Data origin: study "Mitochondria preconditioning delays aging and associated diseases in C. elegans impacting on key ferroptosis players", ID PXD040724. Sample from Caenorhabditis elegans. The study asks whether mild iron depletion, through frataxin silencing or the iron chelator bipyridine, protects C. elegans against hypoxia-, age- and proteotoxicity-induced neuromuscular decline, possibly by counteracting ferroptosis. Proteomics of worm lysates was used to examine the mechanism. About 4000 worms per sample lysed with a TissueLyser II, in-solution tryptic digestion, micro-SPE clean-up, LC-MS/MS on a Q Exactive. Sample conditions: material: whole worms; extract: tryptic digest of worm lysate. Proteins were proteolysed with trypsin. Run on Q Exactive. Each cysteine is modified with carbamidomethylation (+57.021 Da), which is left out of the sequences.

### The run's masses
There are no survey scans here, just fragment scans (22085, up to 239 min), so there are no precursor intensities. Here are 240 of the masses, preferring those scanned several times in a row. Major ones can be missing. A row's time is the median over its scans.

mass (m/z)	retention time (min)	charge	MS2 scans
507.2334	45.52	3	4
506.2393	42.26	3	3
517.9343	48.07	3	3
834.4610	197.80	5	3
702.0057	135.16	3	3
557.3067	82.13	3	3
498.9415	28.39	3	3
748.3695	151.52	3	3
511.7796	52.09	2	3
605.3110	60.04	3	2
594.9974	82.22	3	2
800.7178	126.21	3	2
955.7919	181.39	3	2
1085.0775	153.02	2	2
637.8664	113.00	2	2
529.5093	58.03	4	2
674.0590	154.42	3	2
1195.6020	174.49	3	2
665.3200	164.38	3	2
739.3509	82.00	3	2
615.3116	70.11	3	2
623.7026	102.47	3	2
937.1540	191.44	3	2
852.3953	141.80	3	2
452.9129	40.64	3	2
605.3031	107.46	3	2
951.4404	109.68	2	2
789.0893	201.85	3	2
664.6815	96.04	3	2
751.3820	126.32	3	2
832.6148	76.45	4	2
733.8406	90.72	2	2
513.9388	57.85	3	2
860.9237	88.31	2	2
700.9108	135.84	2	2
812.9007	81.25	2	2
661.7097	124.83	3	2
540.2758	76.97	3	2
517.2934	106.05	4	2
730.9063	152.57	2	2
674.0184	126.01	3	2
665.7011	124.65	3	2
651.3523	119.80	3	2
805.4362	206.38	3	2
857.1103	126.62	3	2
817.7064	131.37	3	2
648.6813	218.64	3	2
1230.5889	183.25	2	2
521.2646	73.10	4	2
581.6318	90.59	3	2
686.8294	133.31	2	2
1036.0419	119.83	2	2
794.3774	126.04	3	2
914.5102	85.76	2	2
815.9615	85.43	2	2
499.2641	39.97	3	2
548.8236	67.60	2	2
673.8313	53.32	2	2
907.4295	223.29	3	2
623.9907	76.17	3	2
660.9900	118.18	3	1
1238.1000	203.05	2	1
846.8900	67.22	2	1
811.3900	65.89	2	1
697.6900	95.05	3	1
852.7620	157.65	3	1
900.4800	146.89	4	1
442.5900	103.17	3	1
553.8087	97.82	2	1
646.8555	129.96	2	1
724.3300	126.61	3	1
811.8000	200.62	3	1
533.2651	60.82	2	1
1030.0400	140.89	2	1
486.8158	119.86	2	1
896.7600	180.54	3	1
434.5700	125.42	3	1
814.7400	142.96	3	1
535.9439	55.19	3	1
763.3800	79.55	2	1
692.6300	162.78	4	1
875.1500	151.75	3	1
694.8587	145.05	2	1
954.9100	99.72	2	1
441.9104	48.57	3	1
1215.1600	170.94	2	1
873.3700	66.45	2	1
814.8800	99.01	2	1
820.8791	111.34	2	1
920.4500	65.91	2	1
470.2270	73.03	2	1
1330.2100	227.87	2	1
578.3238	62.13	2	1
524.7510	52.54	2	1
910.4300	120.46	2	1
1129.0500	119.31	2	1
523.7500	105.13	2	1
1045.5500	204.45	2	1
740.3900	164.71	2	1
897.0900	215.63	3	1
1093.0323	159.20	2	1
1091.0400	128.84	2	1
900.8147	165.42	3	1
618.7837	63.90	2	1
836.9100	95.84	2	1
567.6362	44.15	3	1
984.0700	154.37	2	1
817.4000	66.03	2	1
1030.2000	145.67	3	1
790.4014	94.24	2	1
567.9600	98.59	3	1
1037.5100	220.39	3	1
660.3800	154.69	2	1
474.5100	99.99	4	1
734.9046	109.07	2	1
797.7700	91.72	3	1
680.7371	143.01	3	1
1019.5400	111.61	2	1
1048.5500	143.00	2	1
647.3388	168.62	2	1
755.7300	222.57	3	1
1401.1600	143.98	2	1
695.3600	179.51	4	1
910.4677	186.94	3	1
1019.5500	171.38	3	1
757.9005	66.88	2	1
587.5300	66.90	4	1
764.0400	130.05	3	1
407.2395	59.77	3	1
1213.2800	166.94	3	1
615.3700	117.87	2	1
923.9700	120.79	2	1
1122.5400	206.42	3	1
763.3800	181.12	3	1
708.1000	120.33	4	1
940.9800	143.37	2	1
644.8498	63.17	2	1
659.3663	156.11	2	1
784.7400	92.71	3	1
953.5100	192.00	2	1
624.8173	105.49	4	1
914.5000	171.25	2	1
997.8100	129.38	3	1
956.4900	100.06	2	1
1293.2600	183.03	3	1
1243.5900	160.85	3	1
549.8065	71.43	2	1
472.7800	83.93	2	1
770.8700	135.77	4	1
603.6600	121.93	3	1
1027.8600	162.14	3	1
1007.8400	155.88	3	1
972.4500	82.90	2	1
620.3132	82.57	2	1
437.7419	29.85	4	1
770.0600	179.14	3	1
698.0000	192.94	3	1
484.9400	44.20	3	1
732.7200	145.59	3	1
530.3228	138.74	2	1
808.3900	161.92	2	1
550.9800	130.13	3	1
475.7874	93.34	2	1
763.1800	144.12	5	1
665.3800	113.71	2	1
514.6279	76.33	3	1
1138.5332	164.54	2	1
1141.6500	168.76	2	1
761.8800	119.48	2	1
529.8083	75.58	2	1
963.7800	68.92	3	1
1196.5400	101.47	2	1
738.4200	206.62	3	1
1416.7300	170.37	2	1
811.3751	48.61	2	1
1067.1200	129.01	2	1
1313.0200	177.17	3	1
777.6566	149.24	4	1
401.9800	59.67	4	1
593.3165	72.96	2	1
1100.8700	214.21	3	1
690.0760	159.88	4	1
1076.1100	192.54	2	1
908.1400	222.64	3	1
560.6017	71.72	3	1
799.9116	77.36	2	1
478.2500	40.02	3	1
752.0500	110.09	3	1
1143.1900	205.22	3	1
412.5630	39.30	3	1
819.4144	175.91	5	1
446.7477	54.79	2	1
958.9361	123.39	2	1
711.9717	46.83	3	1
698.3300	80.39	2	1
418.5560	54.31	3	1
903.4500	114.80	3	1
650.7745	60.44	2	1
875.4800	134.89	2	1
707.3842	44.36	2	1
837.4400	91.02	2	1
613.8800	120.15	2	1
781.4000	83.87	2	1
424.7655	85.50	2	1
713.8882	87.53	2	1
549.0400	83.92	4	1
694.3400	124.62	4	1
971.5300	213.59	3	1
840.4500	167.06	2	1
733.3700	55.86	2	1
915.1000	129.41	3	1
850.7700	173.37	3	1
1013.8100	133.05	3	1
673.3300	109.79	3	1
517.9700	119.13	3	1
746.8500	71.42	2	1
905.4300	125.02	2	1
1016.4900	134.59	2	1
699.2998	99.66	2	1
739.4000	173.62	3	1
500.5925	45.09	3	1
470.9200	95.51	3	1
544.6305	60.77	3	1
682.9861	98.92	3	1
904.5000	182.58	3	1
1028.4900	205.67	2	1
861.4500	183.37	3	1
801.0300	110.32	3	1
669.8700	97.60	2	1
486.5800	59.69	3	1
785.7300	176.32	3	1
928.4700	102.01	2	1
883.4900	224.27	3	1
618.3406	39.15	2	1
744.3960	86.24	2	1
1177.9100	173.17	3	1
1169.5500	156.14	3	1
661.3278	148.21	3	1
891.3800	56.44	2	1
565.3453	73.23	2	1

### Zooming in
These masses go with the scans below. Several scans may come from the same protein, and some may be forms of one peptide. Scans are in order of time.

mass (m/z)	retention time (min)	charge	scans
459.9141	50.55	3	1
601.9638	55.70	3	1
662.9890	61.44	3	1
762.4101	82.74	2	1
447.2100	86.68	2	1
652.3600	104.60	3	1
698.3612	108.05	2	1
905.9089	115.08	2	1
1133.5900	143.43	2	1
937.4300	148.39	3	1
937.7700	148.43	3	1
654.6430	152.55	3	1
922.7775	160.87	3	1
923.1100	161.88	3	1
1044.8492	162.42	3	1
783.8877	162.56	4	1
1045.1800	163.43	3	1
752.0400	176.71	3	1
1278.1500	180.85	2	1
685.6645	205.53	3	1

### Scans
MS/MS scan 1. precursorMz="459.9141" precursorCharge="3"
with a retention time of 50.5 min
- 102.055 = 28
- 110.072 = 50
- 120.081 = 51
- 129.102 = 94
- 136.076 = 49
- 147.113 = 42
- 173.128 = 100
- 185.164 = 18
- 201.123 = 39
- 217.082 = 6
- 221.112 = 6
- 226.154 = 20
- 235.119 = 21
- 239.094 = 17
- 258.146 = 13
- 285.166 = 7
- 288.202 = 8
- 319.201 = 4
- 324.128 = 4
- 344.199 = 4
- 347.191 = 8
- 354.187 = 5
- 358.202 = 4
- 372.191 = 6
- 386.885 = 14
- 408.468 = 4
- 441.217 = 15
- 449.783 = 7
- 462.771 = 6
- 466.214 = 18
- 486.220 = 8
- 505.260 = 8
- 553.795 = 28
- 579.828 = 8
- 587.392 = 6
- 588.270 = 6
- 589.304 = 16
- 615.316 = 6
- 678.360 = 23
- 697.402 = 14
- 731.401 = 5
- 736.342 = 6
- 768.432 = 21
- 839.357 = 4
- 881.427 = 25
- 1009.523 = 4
Peptide: SLAPKYEELAEK
Confidence: confident, 99%
Runners-up: none close
From: Protein disulfide-isomerase (pdi-3, G5ED07)
Fragment assignments:
* 147.113 = y1
* 347.191 = y3
* 881.427 = y7
* 441.217 = y7++
* 1009.523 = y8
* 505.260 = y8++
* 553.795 = y9++
* 589.304 = y10++
* 201.123 = b2
* 129.102 = y1-H2O
* 258.146 = y2-H2O
* 173.128 = a2
* 226.154 = int. PK
* 102.055 = imm. E
* 136.076 = imm. Y

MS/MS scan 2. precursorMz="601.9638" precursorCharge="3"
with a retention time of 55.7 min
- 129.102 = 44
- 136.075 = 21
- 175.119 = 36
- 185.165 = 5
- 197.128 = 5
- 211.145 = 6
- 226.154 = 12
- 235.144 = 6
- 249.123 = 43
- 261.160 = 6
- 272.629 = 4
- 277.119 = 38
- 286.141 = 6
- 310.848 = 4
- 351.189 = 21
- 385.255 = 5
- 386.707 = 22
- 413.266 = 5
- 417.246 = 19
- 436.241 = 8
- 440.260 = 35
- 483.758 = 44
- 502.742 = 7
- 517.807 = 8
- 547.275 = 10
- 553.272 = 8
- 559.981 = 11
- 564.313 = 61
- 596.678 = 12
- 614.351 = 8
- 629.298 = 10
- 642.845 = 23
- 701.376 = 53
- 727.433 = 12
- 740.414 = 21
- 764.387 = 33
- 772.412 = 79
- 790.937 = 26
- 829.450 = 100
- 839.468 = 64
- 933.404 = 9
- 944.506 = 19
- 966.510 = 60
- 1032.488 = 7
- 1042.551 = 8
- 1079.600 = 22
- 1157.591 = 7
Peptide: FENEKNNGVAHFLER
Confidence: confident, 99%
Runners-up: none close
From: Cytochrome b-c1 complex subunit 1, mitochondrial (ucr-1, P98080)
Fragment assignments:
* 175.119 = y1
* 417.246 = y3
* 564.313 = y4
* 701.376 = y5
* 351.189 = y5++
* 772.412 = y6
* 386.707 = y6++
* 436.241 = y7++
* 1042.551 = y9
* 642.845 = y11++
* 764.387 = y13++
* 277.119 = b2
* 933.404 = b8
* 1032.488 = b9
* 249.123 = a2
* 261.160 = int. FL
Looks chimeric with: KPTSISLIHGATNTPIR [z=3] - b2 226.154, y3 385.255, b6 614.351, b7 727.433, y8 829.450, y9 966.510, y10 1079.600

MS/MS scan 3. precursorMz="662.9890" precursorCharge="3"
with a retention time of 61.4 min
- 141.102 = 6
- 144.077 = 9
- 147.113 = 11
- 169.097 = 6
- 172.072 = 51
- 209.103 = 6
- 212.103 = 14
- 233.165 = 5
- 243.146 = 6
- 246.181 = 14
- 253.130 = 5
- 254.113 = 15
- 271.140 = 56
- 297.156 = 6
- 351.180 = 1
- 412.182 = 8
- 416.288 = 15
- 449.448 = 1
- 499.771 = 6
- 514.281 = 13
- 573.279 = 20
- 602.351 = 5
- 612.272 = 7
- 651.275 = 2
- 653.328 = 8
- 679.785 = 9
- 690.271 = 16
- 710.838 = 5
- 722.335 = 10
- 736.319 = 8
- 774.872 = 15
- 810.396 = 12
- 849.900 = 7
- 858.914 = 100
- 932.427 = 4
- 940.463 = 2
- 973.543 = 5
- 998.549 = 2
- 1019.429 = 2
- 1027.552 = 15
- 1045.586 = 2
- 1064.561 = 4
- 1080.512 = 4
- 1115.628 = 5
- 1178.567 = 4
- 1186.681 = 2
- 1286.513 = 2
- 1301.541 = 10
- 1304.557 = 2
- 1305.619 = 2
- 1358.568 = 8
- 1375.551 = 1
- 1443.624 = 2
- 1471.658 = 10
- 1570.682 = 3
Peptide: NGVPAQDYDGPRDADGIVK
Confidence: confident, 99%
Runners-up: none close
From: Protein disulfide-isomerase (pdi-3, G5ED07)
Fragment assignments:
* 147.113 = y1
* 246.181 = y2
* 416.288 = y4
* 602.351 = y6
* 1027.552 = y10
* 514.281 = y10++
* 653.328 = y12++
* 710.838 = y13++
* 774.872 = y14++
* 858.914 = y16++
* 172.072 = b2
* 271.140 = b3
* 849.900 = y16-H2O++
* 253.130 = b3-H2O
* 254.113 = b3-NH3
* 144.077 = a2
* 243.146 = a3
* 141.102 = int. PA-CO
* 169.097 = int. PA
* 297.156 = int. PAQ
* 412.182 = int. PAQD
* 612.272 = int. PRDADG
* 690.271 = int. PAQDYD

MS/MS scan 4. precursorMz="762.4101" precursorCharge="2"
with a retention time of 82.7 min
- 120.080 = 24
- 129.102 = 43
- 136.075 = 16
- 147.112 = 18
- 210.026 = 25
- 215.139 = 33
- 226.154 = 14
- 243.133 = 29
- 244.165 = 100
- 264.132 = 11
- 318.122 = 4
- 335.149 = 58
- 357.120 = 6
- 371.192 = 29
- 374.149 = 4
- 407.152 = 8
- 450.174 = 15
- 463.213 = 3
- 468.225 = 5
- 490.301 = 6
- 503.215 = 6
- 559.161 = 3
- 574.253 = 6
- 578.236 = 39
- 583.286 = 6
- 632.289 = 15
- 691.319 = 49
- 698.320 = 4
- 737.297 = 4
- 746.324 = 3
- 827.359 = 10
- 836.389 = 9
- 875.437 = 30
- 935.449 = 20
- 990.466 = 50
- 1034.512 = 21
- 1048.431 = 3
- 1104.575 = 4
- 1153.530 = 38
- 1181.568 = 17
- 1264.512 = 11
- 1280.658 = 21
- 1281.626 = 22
Peptide: KAGYSDDVVVFVPK
Confidence: confident, 99%
Runners-up: none close
From: Protein disulfide-isomerase (pdi-3, G5ED07)
Fragment assignments:
* 147.112 = y1
* 244.165 = y2
* 490.301 = y4
* 1104.575 = y10
* 737.297 = b7
* 836.389 = b8
* 935.449 = b9
* 468.225 = b9++
* 1034.512 = b10
* 1181.568 = b11
* 1280.658 = b12
* 129.102 = y1-H2O
* 226.154 = y2-H2O
* 120.080 = imm. F
* 136.075 = imm. Y

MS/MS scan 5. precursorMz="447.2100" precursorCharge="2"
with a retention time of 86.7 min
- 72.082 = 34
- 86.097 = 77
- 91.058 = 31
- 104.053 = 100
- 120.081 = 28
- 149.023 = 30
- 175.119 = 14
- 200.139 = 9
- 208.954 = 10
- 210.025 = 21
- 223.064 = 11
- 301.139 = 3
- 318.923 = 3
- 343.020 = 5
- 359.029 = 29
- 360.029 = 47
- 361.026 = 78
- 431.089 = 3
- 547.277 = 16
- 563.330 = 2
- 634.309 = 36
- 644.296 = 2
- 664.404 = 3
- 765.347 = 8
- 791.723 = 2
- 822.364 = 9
Peptide: AGMSWWR
Confidence: confident, 99%
Runners-up: none close
From: Cytochrome b-c1 complex subunit 1, mitochondrial (ucr-1, P98080)
Fragment assignments:
* 175.119 = y1
* 547.277 = y3
* 634.309 = y4
* 765.347 = y5
* 822.364 = y6
* 104.053 = imm. M

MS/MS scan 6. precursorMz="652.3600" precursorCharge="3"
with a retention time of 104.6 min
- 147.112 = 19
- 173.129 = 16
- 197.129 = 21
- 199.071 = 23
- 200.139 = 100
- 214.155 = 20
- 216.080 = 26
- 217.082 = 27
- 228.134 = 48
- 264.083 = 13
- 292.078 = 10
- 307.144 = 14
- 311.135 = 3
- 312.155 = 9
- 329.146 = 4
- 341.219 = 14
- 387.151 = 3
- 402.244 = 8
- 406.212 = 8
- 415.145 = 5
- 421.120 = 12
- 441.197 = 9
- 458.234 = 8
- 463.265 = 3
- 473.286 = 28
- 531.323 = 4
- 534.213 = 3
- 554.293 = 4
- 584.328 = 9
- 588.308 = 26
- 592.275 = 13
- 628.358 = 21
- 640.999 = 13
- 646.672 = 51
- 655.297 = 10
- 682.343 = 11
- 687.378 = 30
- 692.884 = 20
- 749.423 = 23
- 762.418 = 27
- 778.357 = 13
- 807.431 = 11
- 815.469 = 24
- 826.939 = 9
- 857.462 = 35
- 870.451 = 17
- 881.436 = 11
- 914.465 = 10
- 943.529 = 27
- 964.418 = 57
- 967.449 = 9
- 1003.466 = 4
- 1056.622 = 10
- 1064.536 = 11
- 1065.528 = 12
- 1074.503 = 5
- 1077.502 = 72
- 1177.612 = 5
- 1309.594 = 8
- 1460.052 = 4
Peptide: QLSELEAQIQKVDAGAVR
Confidence: confident, 99%
Runners-up: none close
From: Cytochrome b-c1 complex subunit 1, mitochondrial (ucr-1, P98080)
Fragment assignments:
* 402.244 = y4
* 473.286 = y5
* 588.308 = y6
* 687.378 = y7
* 815.469 = y8
* 943.529 = y9
* 1056.622 = y10
* 628.358 = y12++
* 692.884 = y13++
* 749.423 = y14++
* 857.462 = y16++
* 463.265 = y9-H2O++
* 584.328 = y11-NH3++
* 312.155 = b3-NH3
* 441.197 = b4-NH3
* 554.293 = b5-NH3
* 682.343 = b6-H2O
* 881.436 = b8-H2O
* 214.155 = a2
* 646.672 = precursor-NH3+++
* 311.135 = int. EAQ-H2O
* 329.146 = int. EAQ
Looks chimeric with: NILGEWGEVCK [z=2] - y1 147.112, b2 228.134, y2 307.144, b3 341.219, y3 406.212, y5 592.275, y6 778.357, y8 964.418, y9 1077.502

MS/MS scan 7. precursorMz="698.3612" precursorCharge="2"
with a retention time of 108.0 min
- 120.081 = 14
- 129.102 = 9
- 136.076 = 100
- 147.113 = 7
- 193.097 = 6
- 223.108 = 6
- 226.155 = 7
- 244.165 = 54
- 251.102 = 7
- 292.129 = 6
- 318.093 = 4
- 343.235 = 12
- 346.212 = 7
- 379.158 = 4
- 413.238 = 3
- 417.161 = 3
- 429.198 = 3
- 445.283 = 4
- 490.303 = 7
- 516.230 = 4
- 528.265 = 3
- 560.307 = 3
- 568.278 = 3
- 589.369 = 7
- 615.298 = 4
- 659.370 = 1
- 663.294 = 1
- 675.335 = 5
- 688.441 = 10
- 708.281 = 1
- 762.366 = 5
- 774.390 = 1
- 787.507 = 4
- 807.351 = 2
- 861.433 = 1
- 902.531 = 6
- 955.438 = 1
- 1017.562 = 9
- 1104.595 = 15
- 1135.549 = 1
Relative to scan 4, this peptide measures about 128.10 Da lighter. The peaks in common include scan 4's y1, y2, y4 and y10. Shifted by that mass: scan 4's b8 to 708.281 (b7 here), b9 to 807.351 (b8 here).
Peptide: AGYSDDVVVFVPK
Confidence: confident, 99%
Runners-up: none close
From: Protein disulfide-isomerase (pdi-3, G5ED07)
Fragment assignments:
* 147.113 = y1
* 244.165 = y2
* 343.235 = y3
* 490.303 = y4
* 589.369 = y5
* 688.441 = y6
* 787.507 = y7
* 902.531 = y8
* 1017.562 = y9
* 1104.595 = y10
* 292.129 = b3
* 379.158 = b4
* 708.281 = b7
* 807.351 = b8
* 129.102 = y1-H2O
* 226.155 = y2-H2O
* 223.108 = int. YS-CO
* 251.102 = int. YS
* 318.093 = int. SDD
* 346.212 = int. VVF
* 413.238 = int. DVVV
* 417.161 = int. SDDV
* 429.198 = int. DDVV
* 445.283 = int. VVVF
* 120.081 = imm. F
* 136.076 = imm. Y

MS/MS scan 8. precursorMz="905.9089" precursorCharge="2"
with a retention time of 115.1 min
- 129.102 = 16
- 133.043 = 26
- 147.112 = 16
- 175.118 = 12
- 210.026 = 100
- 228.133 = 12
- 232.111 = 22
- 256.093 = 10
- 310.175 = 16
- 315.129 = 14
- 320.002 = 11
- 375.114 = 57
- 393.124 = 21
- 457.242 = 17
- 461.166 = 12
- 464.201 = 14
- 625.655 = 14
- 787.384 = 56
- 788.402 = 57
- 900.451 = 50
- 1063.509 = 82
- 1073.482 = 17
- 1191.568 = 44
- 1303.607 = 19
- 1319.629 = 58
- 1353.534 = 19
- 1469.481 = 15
Peptide: MTCVQQYINSEFYK
Confidence: confident, 99%
Runners-up: none close
From: Calcium-transporting ATPase (mca-2, O76833)
Fragment assignments:
* 147.112 = y1
* 310.175 = y2
* 457.242 = y3
* 900.451 = y7
* 1063.509 = y8
* 1191.568 = y9
* 1319.629 = y10
* 393.124 = b3
* 129.102 = y1-H2O
* 375.114 = b3-H2O
* 228.133 = int. VQ
* 133.043 = imm. C(cam)

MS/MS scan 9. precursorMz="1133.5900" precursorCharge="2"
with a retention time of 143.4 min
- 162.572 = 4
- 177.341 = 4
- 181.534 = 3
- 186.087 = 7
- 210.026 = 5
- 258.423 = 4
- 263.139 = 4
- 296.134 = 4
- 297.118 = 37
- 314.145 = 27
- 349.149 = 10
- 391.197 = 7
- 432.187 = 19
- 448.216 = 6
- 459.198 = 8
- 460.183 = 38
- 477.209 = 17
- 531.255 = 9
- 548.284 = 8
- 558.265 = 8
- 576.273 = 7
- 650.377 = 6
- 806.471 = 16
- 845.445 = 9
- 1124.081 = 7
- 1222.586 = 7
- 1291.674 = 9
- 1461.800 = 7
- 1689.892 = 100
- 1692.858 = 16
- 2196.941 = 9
Peptide: QGQYVPMGIEEQVGVIYAGVK as its M+1 isotope
Confidence: fairly confident, 90%
Runners-up: none close
From: ATP synthase subunit alpha, mitochondrial (atp-1, Q9XXK1)
Fragment assignments:
* 650.377 = y6
* 806.471 = y8
* 1291.674 = y12
* 1461.800 = y14
* 1689.892 = y16
* 845.445 = y16++
* 186.087 = b2
* 314.145 = b3
* 477.209 = b4
* 576.273 = b5
* 296.134 = b3-H2O
* 297.118 = b3-NH3
* 459.198 = b4-H2O
* 460.183 = b4-NH3
* 558.265 = b5-H2O
* 548.284 = a5
* 1124.081 = precursor-H2O++
* 263.139 = int. YV
* 349.149 = int. GQY
* 391.197 = int. QYV
* 448.216 = int. GQYV

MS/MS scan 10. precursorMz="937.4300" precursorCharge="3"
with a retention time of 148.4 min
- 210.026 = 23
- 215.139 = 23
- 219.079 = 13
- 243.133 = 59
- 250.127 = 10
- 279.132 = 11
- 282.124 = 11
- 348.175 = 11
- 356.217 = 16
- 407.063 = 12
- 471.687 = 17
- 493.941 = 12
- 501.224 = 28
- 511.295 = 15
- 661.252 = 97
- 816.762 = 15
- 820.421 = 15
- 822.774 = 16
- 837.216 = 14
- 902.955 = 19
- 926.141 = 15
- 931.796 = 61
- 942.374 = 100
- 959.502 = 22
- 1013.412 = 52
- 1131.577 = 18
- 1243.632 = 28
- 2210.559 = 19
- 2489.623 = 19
Peptide: ELIMDADKDVLIEFYAPWCGHCK
Confidence: tentative, 60%
Runners-up: something unlisted (tentative, 40%)
From: Protein disulfide-isomerase (pdi-3, G5ED07), if the peptide is right
Fragment assignments:
* 501.224 = y4
* 661.252 = y5
* 243.133 = b2
* 356.217 = b3
* 1243.632 = b11
* 215.139 = a2

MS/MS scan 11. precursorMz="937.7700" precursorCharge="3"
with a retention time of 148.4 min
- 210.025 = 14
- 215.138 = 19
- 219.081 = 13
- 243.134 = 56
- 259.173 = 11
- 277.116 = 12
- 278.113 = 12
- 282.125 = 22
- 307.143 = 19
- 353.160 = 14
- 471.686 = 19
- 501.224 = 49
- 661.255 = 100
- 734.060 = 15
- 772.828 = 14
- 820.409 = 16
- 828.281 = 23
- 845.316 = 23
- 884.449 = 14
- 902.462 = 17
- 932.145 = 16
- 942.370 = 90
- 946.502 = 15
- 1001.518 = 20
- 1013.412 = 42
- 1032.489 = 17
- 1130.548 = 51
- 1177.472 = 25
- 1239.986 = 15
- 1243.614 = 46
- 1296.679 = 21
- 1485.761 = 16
Peptide: ELIMDADKDVLIEFYAPWCGHCK as its M+1 isotope
Confidence: fairly confident, 90%
Runners-up: none close
From: Protein disulfide-isomerase (pdi-3, G5ED07)
Fragment assignments:
* 307.143 = y2
* 501.224 = y4
* 661.255 = y5
* 243.134 = b2
* 1130.548 = b10
* 1243.614 = b11
* 1485.761 = b13
* 215.138 = a2
* 277.116 = int. EF

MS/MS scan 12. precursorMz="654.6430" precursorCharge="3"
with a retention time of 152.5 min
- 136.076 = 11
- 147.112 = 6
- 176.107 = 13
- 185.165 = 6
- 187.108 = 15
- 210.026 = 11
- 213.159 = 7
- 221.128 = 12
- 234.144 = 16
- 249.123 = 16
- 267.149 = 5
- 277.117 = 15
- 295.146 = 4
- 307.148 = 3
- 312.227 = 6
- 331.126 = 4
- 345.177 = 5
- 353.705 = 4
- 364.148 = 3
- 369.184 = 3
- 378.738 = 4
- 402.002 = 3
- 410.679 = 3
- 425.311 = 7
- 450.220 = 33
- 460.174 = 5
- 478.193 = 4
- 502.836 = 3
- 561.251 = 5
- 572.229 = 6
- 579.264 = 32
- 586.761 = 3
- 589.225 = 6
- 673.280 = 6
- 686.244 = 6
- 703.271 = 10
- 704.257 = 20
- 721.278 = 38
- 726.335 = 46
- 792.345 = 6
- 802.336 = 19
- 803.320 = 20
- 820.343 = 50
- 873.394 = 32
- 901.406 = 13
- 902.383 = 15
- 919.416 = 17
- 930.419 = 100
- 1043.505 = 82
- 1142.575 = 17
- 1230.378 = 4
Peptide: FTGGDENVVIGFFESESK
Confidence: confident, 99%
Runners-up: none close
From: Protein disulfide-isomerase (pdi-3, G5ED07)
Fragment assignments:
* 147.112 = y1
* 234.144 = y2
* 450.220 = y4
* 579.264 = y5
* 726.335 = y6
* 873.394 = y7
* 930.419 = y8
* 1043.505 = y9
* 1142.575 = y10
* 249.123 = b2
* 478.193 = b5
* 721.278 = b7
* 820.343 = b8
* 919.416 = b9
* 345.177 = y3-H2O
* 561.251 = y5-H2O
* 589.225 = b6-H2O
* 703.271 = b7-H2O
* 704.257 = b7-NH3
* 802.336 = b8-H2O
* 803.320 = b8-NH3
* 901.406 = b9-H2O
* 902.383 = b9-NH3
* 221.128 = a2
* 185.165 = int. VI-CO
* 213.159 = int. VI
* 267.149 = int. FF-CO
* 277.117 = int. FE
* 295.146 = int. FF
* 312.227 = int. VVI
* 331.126 = int. TGGD
* 364.148 = int. FES

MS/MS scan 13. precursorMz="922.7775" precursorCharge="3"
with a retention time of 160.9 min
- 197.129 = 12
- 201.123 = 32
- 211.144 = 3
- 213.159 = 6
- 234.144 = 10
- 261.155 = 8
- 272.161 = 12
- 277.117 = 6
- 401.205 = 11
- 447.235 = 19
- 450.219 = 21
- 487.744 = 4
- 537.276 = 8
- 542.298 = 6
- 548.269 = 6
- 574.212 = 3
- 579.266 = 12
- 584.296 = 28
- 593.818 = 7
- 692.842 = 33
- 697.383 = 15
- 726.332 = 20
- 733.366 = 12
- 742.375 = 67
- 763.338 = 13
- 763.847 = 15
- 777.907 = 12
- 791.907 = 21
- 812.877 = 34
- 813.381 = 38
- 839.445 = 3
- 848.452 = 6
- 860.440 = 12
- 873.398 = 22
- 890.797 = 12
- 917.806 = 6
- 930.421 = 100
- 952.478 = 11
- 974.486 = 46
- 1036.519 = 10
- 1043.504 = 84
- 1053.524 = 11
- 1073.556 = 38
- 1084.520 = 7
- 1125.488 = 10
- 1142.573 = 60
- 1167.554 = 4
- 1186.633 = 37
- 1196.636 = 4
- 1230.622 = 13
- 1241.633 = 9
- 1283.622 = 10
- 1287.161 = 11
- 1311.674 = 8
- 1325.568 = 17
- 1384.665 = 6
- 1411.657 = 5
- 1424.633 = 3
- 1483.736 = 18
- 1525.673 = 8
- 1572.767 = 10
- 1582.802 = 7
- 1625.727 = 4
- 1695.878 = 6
Compared with scan 12, this peptide measures about 804.40 Da heavier. The peaks in common include that scan's y2, y4, y5, y6, y7, y8, y9 and y10. Shifted by that mass: scan 12's b2 to 1053.524 (b9 here), b7 to 1525.673 (b14 here).
Peptide: TVAEFEKFTGGDENVVIGFFESESK
Confidence: confident, 99%
Runners-up: none close
From: Protein disulfide-isomerase (pdi-3, G5ED07)
Fragment assignments:
* 234.144 = y2
* 450.219 = y4
* 579.266 = y5
* 726.332 = y6
* 873.398 = y7
* 930.421 = y8
* 1043.504 = y9
* 1142.573 = y10
* 1241.633 = y11
* 1283.622 = y23++
* 201.123 = b2
* 272.161 = b3
* 401.205 = b4
* 548.269 = b5
* 952.478 = b8
* 1053.524 = b9
* 1167.554 = b11
* 584.296 = b11++
* 1411.657 = b13
* 1525.673 = b14
* 763.338 = b14++
* 812.877 = b15++
* 213.159 = int. VI
* 277.117 = int. EF
* 813.381 = b15++ 13C
Looks chimeric with: VPLSSITHFTIDGDVLVNYIHWGGK [z=3] - b2 197.129, y3 261.155, y4 447.235, y6 697.383, y7 860.440, y8 974.486, y9 1073.556, y10 1186.633, b14 1483.736, b15 1582.802

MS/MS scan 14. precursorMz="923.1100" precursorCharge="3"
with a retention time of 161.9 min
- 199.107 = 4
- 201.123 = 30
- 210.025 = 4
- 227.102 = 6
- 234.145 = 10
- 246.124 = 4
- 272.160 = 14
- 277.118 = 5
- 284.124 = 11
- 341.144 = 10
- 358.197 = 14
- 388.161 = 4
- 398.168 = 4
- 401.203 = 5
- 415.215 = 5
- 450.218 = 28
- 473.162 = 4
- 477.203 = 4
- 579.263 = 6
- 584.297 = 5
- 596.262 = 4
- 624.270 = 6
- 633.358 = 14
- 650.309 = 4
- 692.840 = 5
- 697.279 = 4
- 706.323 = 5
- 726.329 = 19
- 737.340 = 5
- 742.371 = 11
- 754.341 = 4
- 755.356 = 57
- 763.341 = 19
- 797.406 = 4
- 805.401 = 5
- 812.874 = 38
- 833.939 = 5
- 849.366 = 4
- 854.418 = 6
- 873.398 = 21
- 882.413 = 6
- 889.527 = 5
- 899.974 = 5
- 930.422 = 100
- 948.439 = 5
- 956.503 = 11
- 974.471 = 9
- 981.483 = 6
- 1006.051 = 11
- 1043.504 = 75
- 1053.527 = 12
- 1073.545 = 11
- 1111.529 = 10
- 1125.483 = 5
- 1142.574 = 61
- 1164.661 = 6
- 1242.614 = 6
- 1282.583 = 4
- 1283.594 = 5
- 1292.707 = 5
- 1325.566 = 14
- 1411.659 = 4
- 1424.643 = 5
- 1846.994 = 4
Peptide: TVAEFEKFTGGDENVVIGFFESESK as its M+1 isotope
Confidence: confident, 99%
Runners-up: none close
From: Protein disulfide-isomerase (pdi-3, G5ED07)
Fragment assignments:
* 234.145 = y2
* 450.218 = y4
* 579.263 = y5
* 726.329 = y6
* 873.398 = y7
* 930.422 = y8
* 1043.504 = y9
* 1142.574 = y10
* 1283.594 = y23++
* 201.123 = b2
* 272.160 = b3
* 401.203 = b4
* 805.401 = b7
* 1053.527 = b9
* 1282.583 = b12
* 706.323 = b13++
* 763.341 = b14++
* 812.874 = b15++
* 754.341 = b14-H2O++
* 277.118 = int. EF

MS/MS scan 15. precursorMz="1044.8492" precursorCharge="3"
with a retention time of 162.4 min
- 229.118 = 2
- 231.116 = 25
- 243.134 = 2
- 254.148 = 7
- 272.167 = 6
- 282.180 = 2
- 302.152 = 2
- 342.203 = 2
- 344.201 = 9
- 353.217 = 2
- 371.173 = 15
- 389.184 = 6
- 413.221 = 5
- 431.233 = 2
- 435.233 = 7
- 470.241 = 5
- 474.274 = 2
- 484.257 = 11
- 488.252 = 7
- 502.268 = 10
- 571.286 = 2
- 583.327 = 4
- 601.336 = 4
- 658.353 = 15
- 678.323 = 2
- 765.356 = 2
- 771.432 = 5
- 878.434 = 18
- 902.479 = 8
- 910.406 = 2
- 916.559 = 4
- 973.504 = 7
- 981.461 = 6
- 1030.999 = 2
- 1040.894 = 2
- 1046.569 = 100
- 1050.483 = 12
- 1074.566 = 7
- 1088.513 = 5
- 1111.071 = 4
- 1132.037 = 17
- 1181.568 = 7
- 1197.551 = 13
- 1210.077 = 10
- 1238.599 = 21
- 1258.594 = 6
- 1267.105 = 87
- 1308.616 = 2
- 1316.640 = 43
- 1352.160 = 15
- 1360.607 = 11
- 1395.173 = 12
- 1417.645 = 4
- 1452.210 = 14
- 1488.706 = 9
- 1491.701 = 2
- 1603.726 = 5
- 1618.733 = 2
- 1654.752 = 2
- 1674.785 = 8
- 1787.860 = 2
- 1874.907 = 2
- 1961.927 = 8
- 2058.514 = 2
Peptide: MVLSAVGGGVSNVSSLADKYFGDLSNEYPR
Confidence: confident, 99%
Runners-up: none close
From: Cytochrome b-c1 complex subunit 1, mitochondrial (ucr-1, P98080)
Fragment assignments:
* 272.167 = y2
* 435.233 = y3
* 678.323 = y5
* 765.356 = y6
* 878.434 = y7
* 1050.483 = y9
* 1197.551 = y10
* 1360.607 = y11
* 1488.706 = y12
* 1603.726 = y13
* 1674.785 = y14
* 1787.860 = y15
* 1874.907 = y16
* 1961.927 = y17
* 981.461 = y17++
* 1030.999 = y18++
* 1395.173 = y27++
* 231.116 = b2
* 344.201 = b3
* 431.233 = b4
* 502.268 = b5
* 601.336 = b6
* 658.353 = b7
* 413.221 = b4-H2O
* 484.257 = b5-H2O
* 583.327 = b6-H2O
* 474.274 = a5

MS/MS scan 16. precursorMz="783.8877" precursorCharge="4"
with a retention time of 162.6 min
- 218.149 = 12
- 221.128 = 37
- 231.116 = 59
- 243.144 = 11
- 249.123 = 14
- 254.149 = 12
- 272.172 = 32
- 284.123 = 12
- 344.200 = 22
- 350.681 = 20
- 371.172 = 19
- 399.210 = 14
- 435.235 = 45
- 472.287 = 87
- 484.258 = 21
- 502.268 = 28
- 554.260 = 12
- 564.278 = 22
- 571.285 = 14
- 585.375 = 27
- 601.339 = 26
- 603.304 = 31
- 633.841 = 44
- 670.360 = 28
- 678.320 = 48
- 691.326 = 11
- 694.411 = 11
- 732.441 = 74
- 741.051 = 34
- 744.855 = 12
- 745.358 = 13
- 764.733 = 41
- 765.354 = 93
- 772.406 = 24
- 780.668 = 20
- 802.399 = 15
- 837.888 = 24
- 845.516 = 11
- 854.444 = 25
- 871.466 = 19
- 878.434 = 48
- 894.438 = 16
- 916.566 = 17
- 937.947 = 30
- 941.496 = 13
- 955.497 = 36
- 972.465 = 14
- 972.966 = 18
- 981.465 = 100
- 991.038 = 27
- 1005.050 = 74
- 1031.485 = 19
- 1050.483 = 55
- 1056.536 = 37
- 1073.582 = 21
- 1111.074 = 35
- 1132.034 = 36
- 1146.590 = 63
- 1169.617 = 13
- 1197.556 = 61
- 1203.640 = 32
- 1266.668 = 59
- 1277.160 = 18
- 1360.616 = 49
Same neutral mass as scan 15, at another charge and at about the same time. Recurring here: scan 15's y3, y5, y6, y7, y9, y10, y11 and y17++.
Peptide: MVLSAVGGGVSNVSSLADKYFGDLSNEYPR
Confidence: confident, 99%
Runners-up: none close
From: Cytochrome b-c1 complex subunit 1, mitochondrial (ucr-1, P98080)
Fragment assignments:
* 272.172 = y2
* 435.235 = y3
* 564.278 = y4
* 678.320 = y5
* 765.354 = y6
* 878.434 = y7
* 1050.483 = y9
* 1197.556 = y10
* 1360.616 = y11
* 744.855 = y12++
* 837.888 = y14++
* 894.438 = y15++
* 937.947 = y16++
* 981.465 = y17++
* 231.116 = b2
* 344.200 = b3
* 502.268 = b5
* 601.339 = b6
* 772.406 = b9
* 871.466 = b10
* 972.465 = y17-H2O++
* 484.258 = b5-H2O
* 554.260 = int. DKYF
* 745.358 = y12++ 13C
* 972.966 = y17-H2O++ 13C

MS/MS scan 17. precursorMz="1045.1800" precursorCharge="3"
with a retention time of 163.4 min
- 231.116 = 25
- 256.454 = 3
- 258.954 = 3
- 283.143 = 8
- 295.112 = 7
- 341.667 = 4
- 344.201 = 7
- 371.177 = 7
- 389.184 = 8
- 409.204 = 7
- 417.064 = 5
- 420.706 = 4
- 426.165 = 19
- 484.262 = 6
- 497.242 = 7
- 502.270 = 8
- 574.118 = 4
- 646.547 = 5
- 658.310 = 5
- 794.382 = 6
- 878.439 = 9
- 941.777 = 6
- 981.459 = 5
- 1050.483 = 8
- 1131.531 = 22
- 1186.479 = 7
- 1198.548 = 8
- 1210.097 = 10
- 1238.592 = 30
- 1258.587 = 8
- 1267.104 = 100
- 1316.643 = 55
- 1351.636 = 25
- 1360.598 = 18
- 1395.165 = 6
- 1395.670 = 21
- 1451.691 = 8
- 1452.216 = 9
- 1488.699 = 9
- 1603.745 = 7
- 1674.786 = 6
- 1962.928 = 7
Peptide: MVLSAVGGGVSN(+0.98)VSSLADKYFGDLSNEYPR
Confidence: tentative, 50%
Runners-up: something unlisted (tentative, 50%)
From: Cytochrome b-c1 complex subunit 1, mitochondrial (ucr-1, P98080), if the peptide is right
Fragment assignments:
* 878.439 = y7
* 497.242 = y8++
* 1050.483 = y9
* 1360.598 = y11
* 1488.699 = y12
* 1603.745 = y13
* 1674.786 = y14
* 981.459 = y17++
* 1210.097 = y22++
* 1238.592 = y23++
* 1267.104 = y24++
* 1316.643 = y25++
* 1395.670 = y27++
* 1452.216 = y28++
* 231.116 = b2
* 344.201 = b3
* 502.270 = b5
* 1258.587 = y24-NH3++
* 484.262 = b5-H2O

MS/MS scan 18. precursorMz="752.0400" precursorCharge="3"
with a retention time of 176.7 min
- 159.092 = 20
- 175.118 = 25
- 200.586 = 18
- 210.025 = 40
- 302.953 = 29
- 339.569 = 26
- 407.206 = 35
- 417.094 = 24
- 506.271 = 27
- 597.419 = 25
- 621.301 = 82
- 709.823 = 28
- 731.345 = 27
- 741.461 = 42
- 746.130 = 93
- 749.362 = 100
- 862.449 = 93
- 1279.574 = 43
Peptide: AKFYPEDVAEEIIQDVTMR
Confidence: fairly confident, 90%
Runners-up: none close
From: Moesin/ezrin/radixin homolog 1 (erm-1, G5EGU8)
Fragment assignments:
* 175.118 = y1
* 407.206 = y3
* 506.271 = y4
* 621.301 = y5
* 749.362 = y6
* 862.449 = y7
* 1279.574 = b11
* 731.345 = y6-H2O

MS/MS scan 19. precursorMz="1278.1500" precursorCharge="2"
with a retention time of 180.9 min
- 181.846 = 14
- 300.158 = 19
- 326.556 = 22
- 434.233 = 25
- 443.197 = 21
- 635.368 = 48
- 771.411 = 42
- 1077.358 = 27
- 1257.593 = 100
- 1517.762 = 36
Peptide: DALALQIANQFIGQWDVTHATSR
Confidence: tentative, 60%
Runners-up: something unlisted (tentative, 40%)
From: Cytochrome b-c1 complex subunit 1, mitochondrial (ucr-1, P98080), if the peptide is right
Fragment assignments:
* 434.233 = y4
* 771.411 = y7
* 1257.593 = y11
* 1517.762 = y13
* 300.158 = b3

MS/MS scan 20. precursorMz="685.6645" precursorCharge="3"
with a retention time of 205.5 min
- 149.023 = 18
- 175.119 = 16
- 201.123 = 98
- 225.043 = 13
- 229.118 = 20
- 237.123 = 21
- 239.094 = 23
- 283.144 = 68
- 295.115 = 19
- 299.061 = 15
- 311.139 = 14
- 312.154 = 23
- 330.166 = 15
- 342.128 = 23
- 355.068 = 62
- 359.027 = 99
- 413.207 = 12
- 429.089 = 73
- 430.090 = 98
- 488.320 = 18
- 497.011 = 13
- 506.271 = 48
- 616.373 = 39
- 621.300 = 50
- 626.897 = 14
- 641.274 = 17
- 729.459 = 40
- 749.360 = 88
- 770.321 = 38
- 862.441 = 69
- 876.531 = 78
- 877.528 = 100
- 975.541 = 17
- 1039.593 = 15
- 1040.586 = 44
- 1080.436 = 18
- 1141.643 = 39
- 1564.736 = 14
Relative to scan 18, this peptide measures about 199.13 Da lighter. Shared peaks include that scan's y1, y4, y5, y6 and y7. Shifted by that mass: scan 18's b11 to 1080.436 (b9 here).
Peptide: FYPEDVAEEIIQDVTMR
Confidence: fairly confident, 90%
Runners-up: none close
From: Moesin/ezrin/radixin homolog 1 (erm-1, G5EGU8)
Fragment assignments:
* 175.119 = y1
* 506.271 = y4
* 621.300 = y5
* 749.360 = y6
* 862.441 = y7
* 975.541 = y8
* 311.139 = b2
* 1080.436 = b9
* 283.144 = a2
* 342.128 = int. PED
* 641.274 = int. PEDVAE

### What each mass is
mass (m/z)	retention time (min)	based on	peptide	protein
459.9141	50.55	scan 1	SLAPKYEELAEK	pdi-3
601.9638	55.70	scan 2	FENEKNNGVAHFLER	ucr-1
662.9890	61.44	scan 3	NGVPAQDYDGPRDADGIVK	pdi-3
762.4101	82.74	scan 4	KAGYSDDVVVFVPK	pdi-3
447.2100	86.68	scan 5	AGMSWWR	ucr-1
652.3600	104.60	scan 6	QLSELEAQIQKVDAGAVR	ucr-1
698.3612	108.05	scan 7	AGYSDDVVVFVPK	pdi-3
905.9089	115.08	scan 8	MTCVQQYINSEFYK	mca-2
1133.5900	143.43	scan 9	QGQYVPMGIEEQVGVIYAGVK as its M+1 isotope	atp-1
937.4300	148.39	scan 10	ELIMDADKDVLIEFYAPWCGHCK (uncertain)	pdi-3, if the peptide is right
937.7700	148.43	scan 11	ELIMDADKDVLIEFYAPWCGHCK as its M+1 isotope	pdi-3
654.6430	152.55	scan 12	FTGGDENVVIGFFESESK	pdi-3
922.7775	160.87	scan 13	TVAEFEKFTGGDENVVIGFFESESK	pdi-3
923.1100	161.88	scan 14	TVAEFEKFTGGDENVVIGFFESESK as its M+1 isotope	pdi-3
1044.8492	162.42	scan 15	MVLSAVGGGVSNVSSLADKYFGDLSNEYPR	ucr-1
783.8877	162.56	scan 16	MVLSAVGGGVSNVSSLADKYFGDLSNEYPR	ucr-1
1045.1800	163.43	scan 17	MVLSAVGGGVSN(+0.98)VSSLADKYFGDLSNEYPR (only a guess)	ucr-1, if the peptide is right
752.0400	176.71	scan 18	AKFYPEDVAEEIIQDVTMR	erm-1
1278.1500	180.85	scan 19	DALALQIANQFIGQWDVTHATSR (uncertain)	ucr-1, if the peptide is right
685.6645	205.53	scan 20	FYPEDVAEEIIQDVTMR	erm-1

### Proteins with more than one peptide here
- Scans 1, 3, 4, 7, 11, 12, 13 and 14: 7 peptides of Protein disulfide-isomerase (pdi-3, G5ED07). These scans cover residues 103-121, 136-160, 189-202 and 374-408 of its 488 residues. Scan 10 may belong here too.
- Scans 2, 5, 6, 15 and 16: 4 peptides of Cytochrome b-c1 complex subunit 1, mitochondrial (ucr-1, P98080). These scans cover residues 71-85, 219-248, 416-433 and 464-470 of its 471 residues. Scans 17 and 19 may belong here too.
- Scans 18 and 20: 2 peptides of Moesin/ezrin/radixin homolog 1 (erm-1, G5EGU8). These scans cover residues 83-101 of its 566 residues.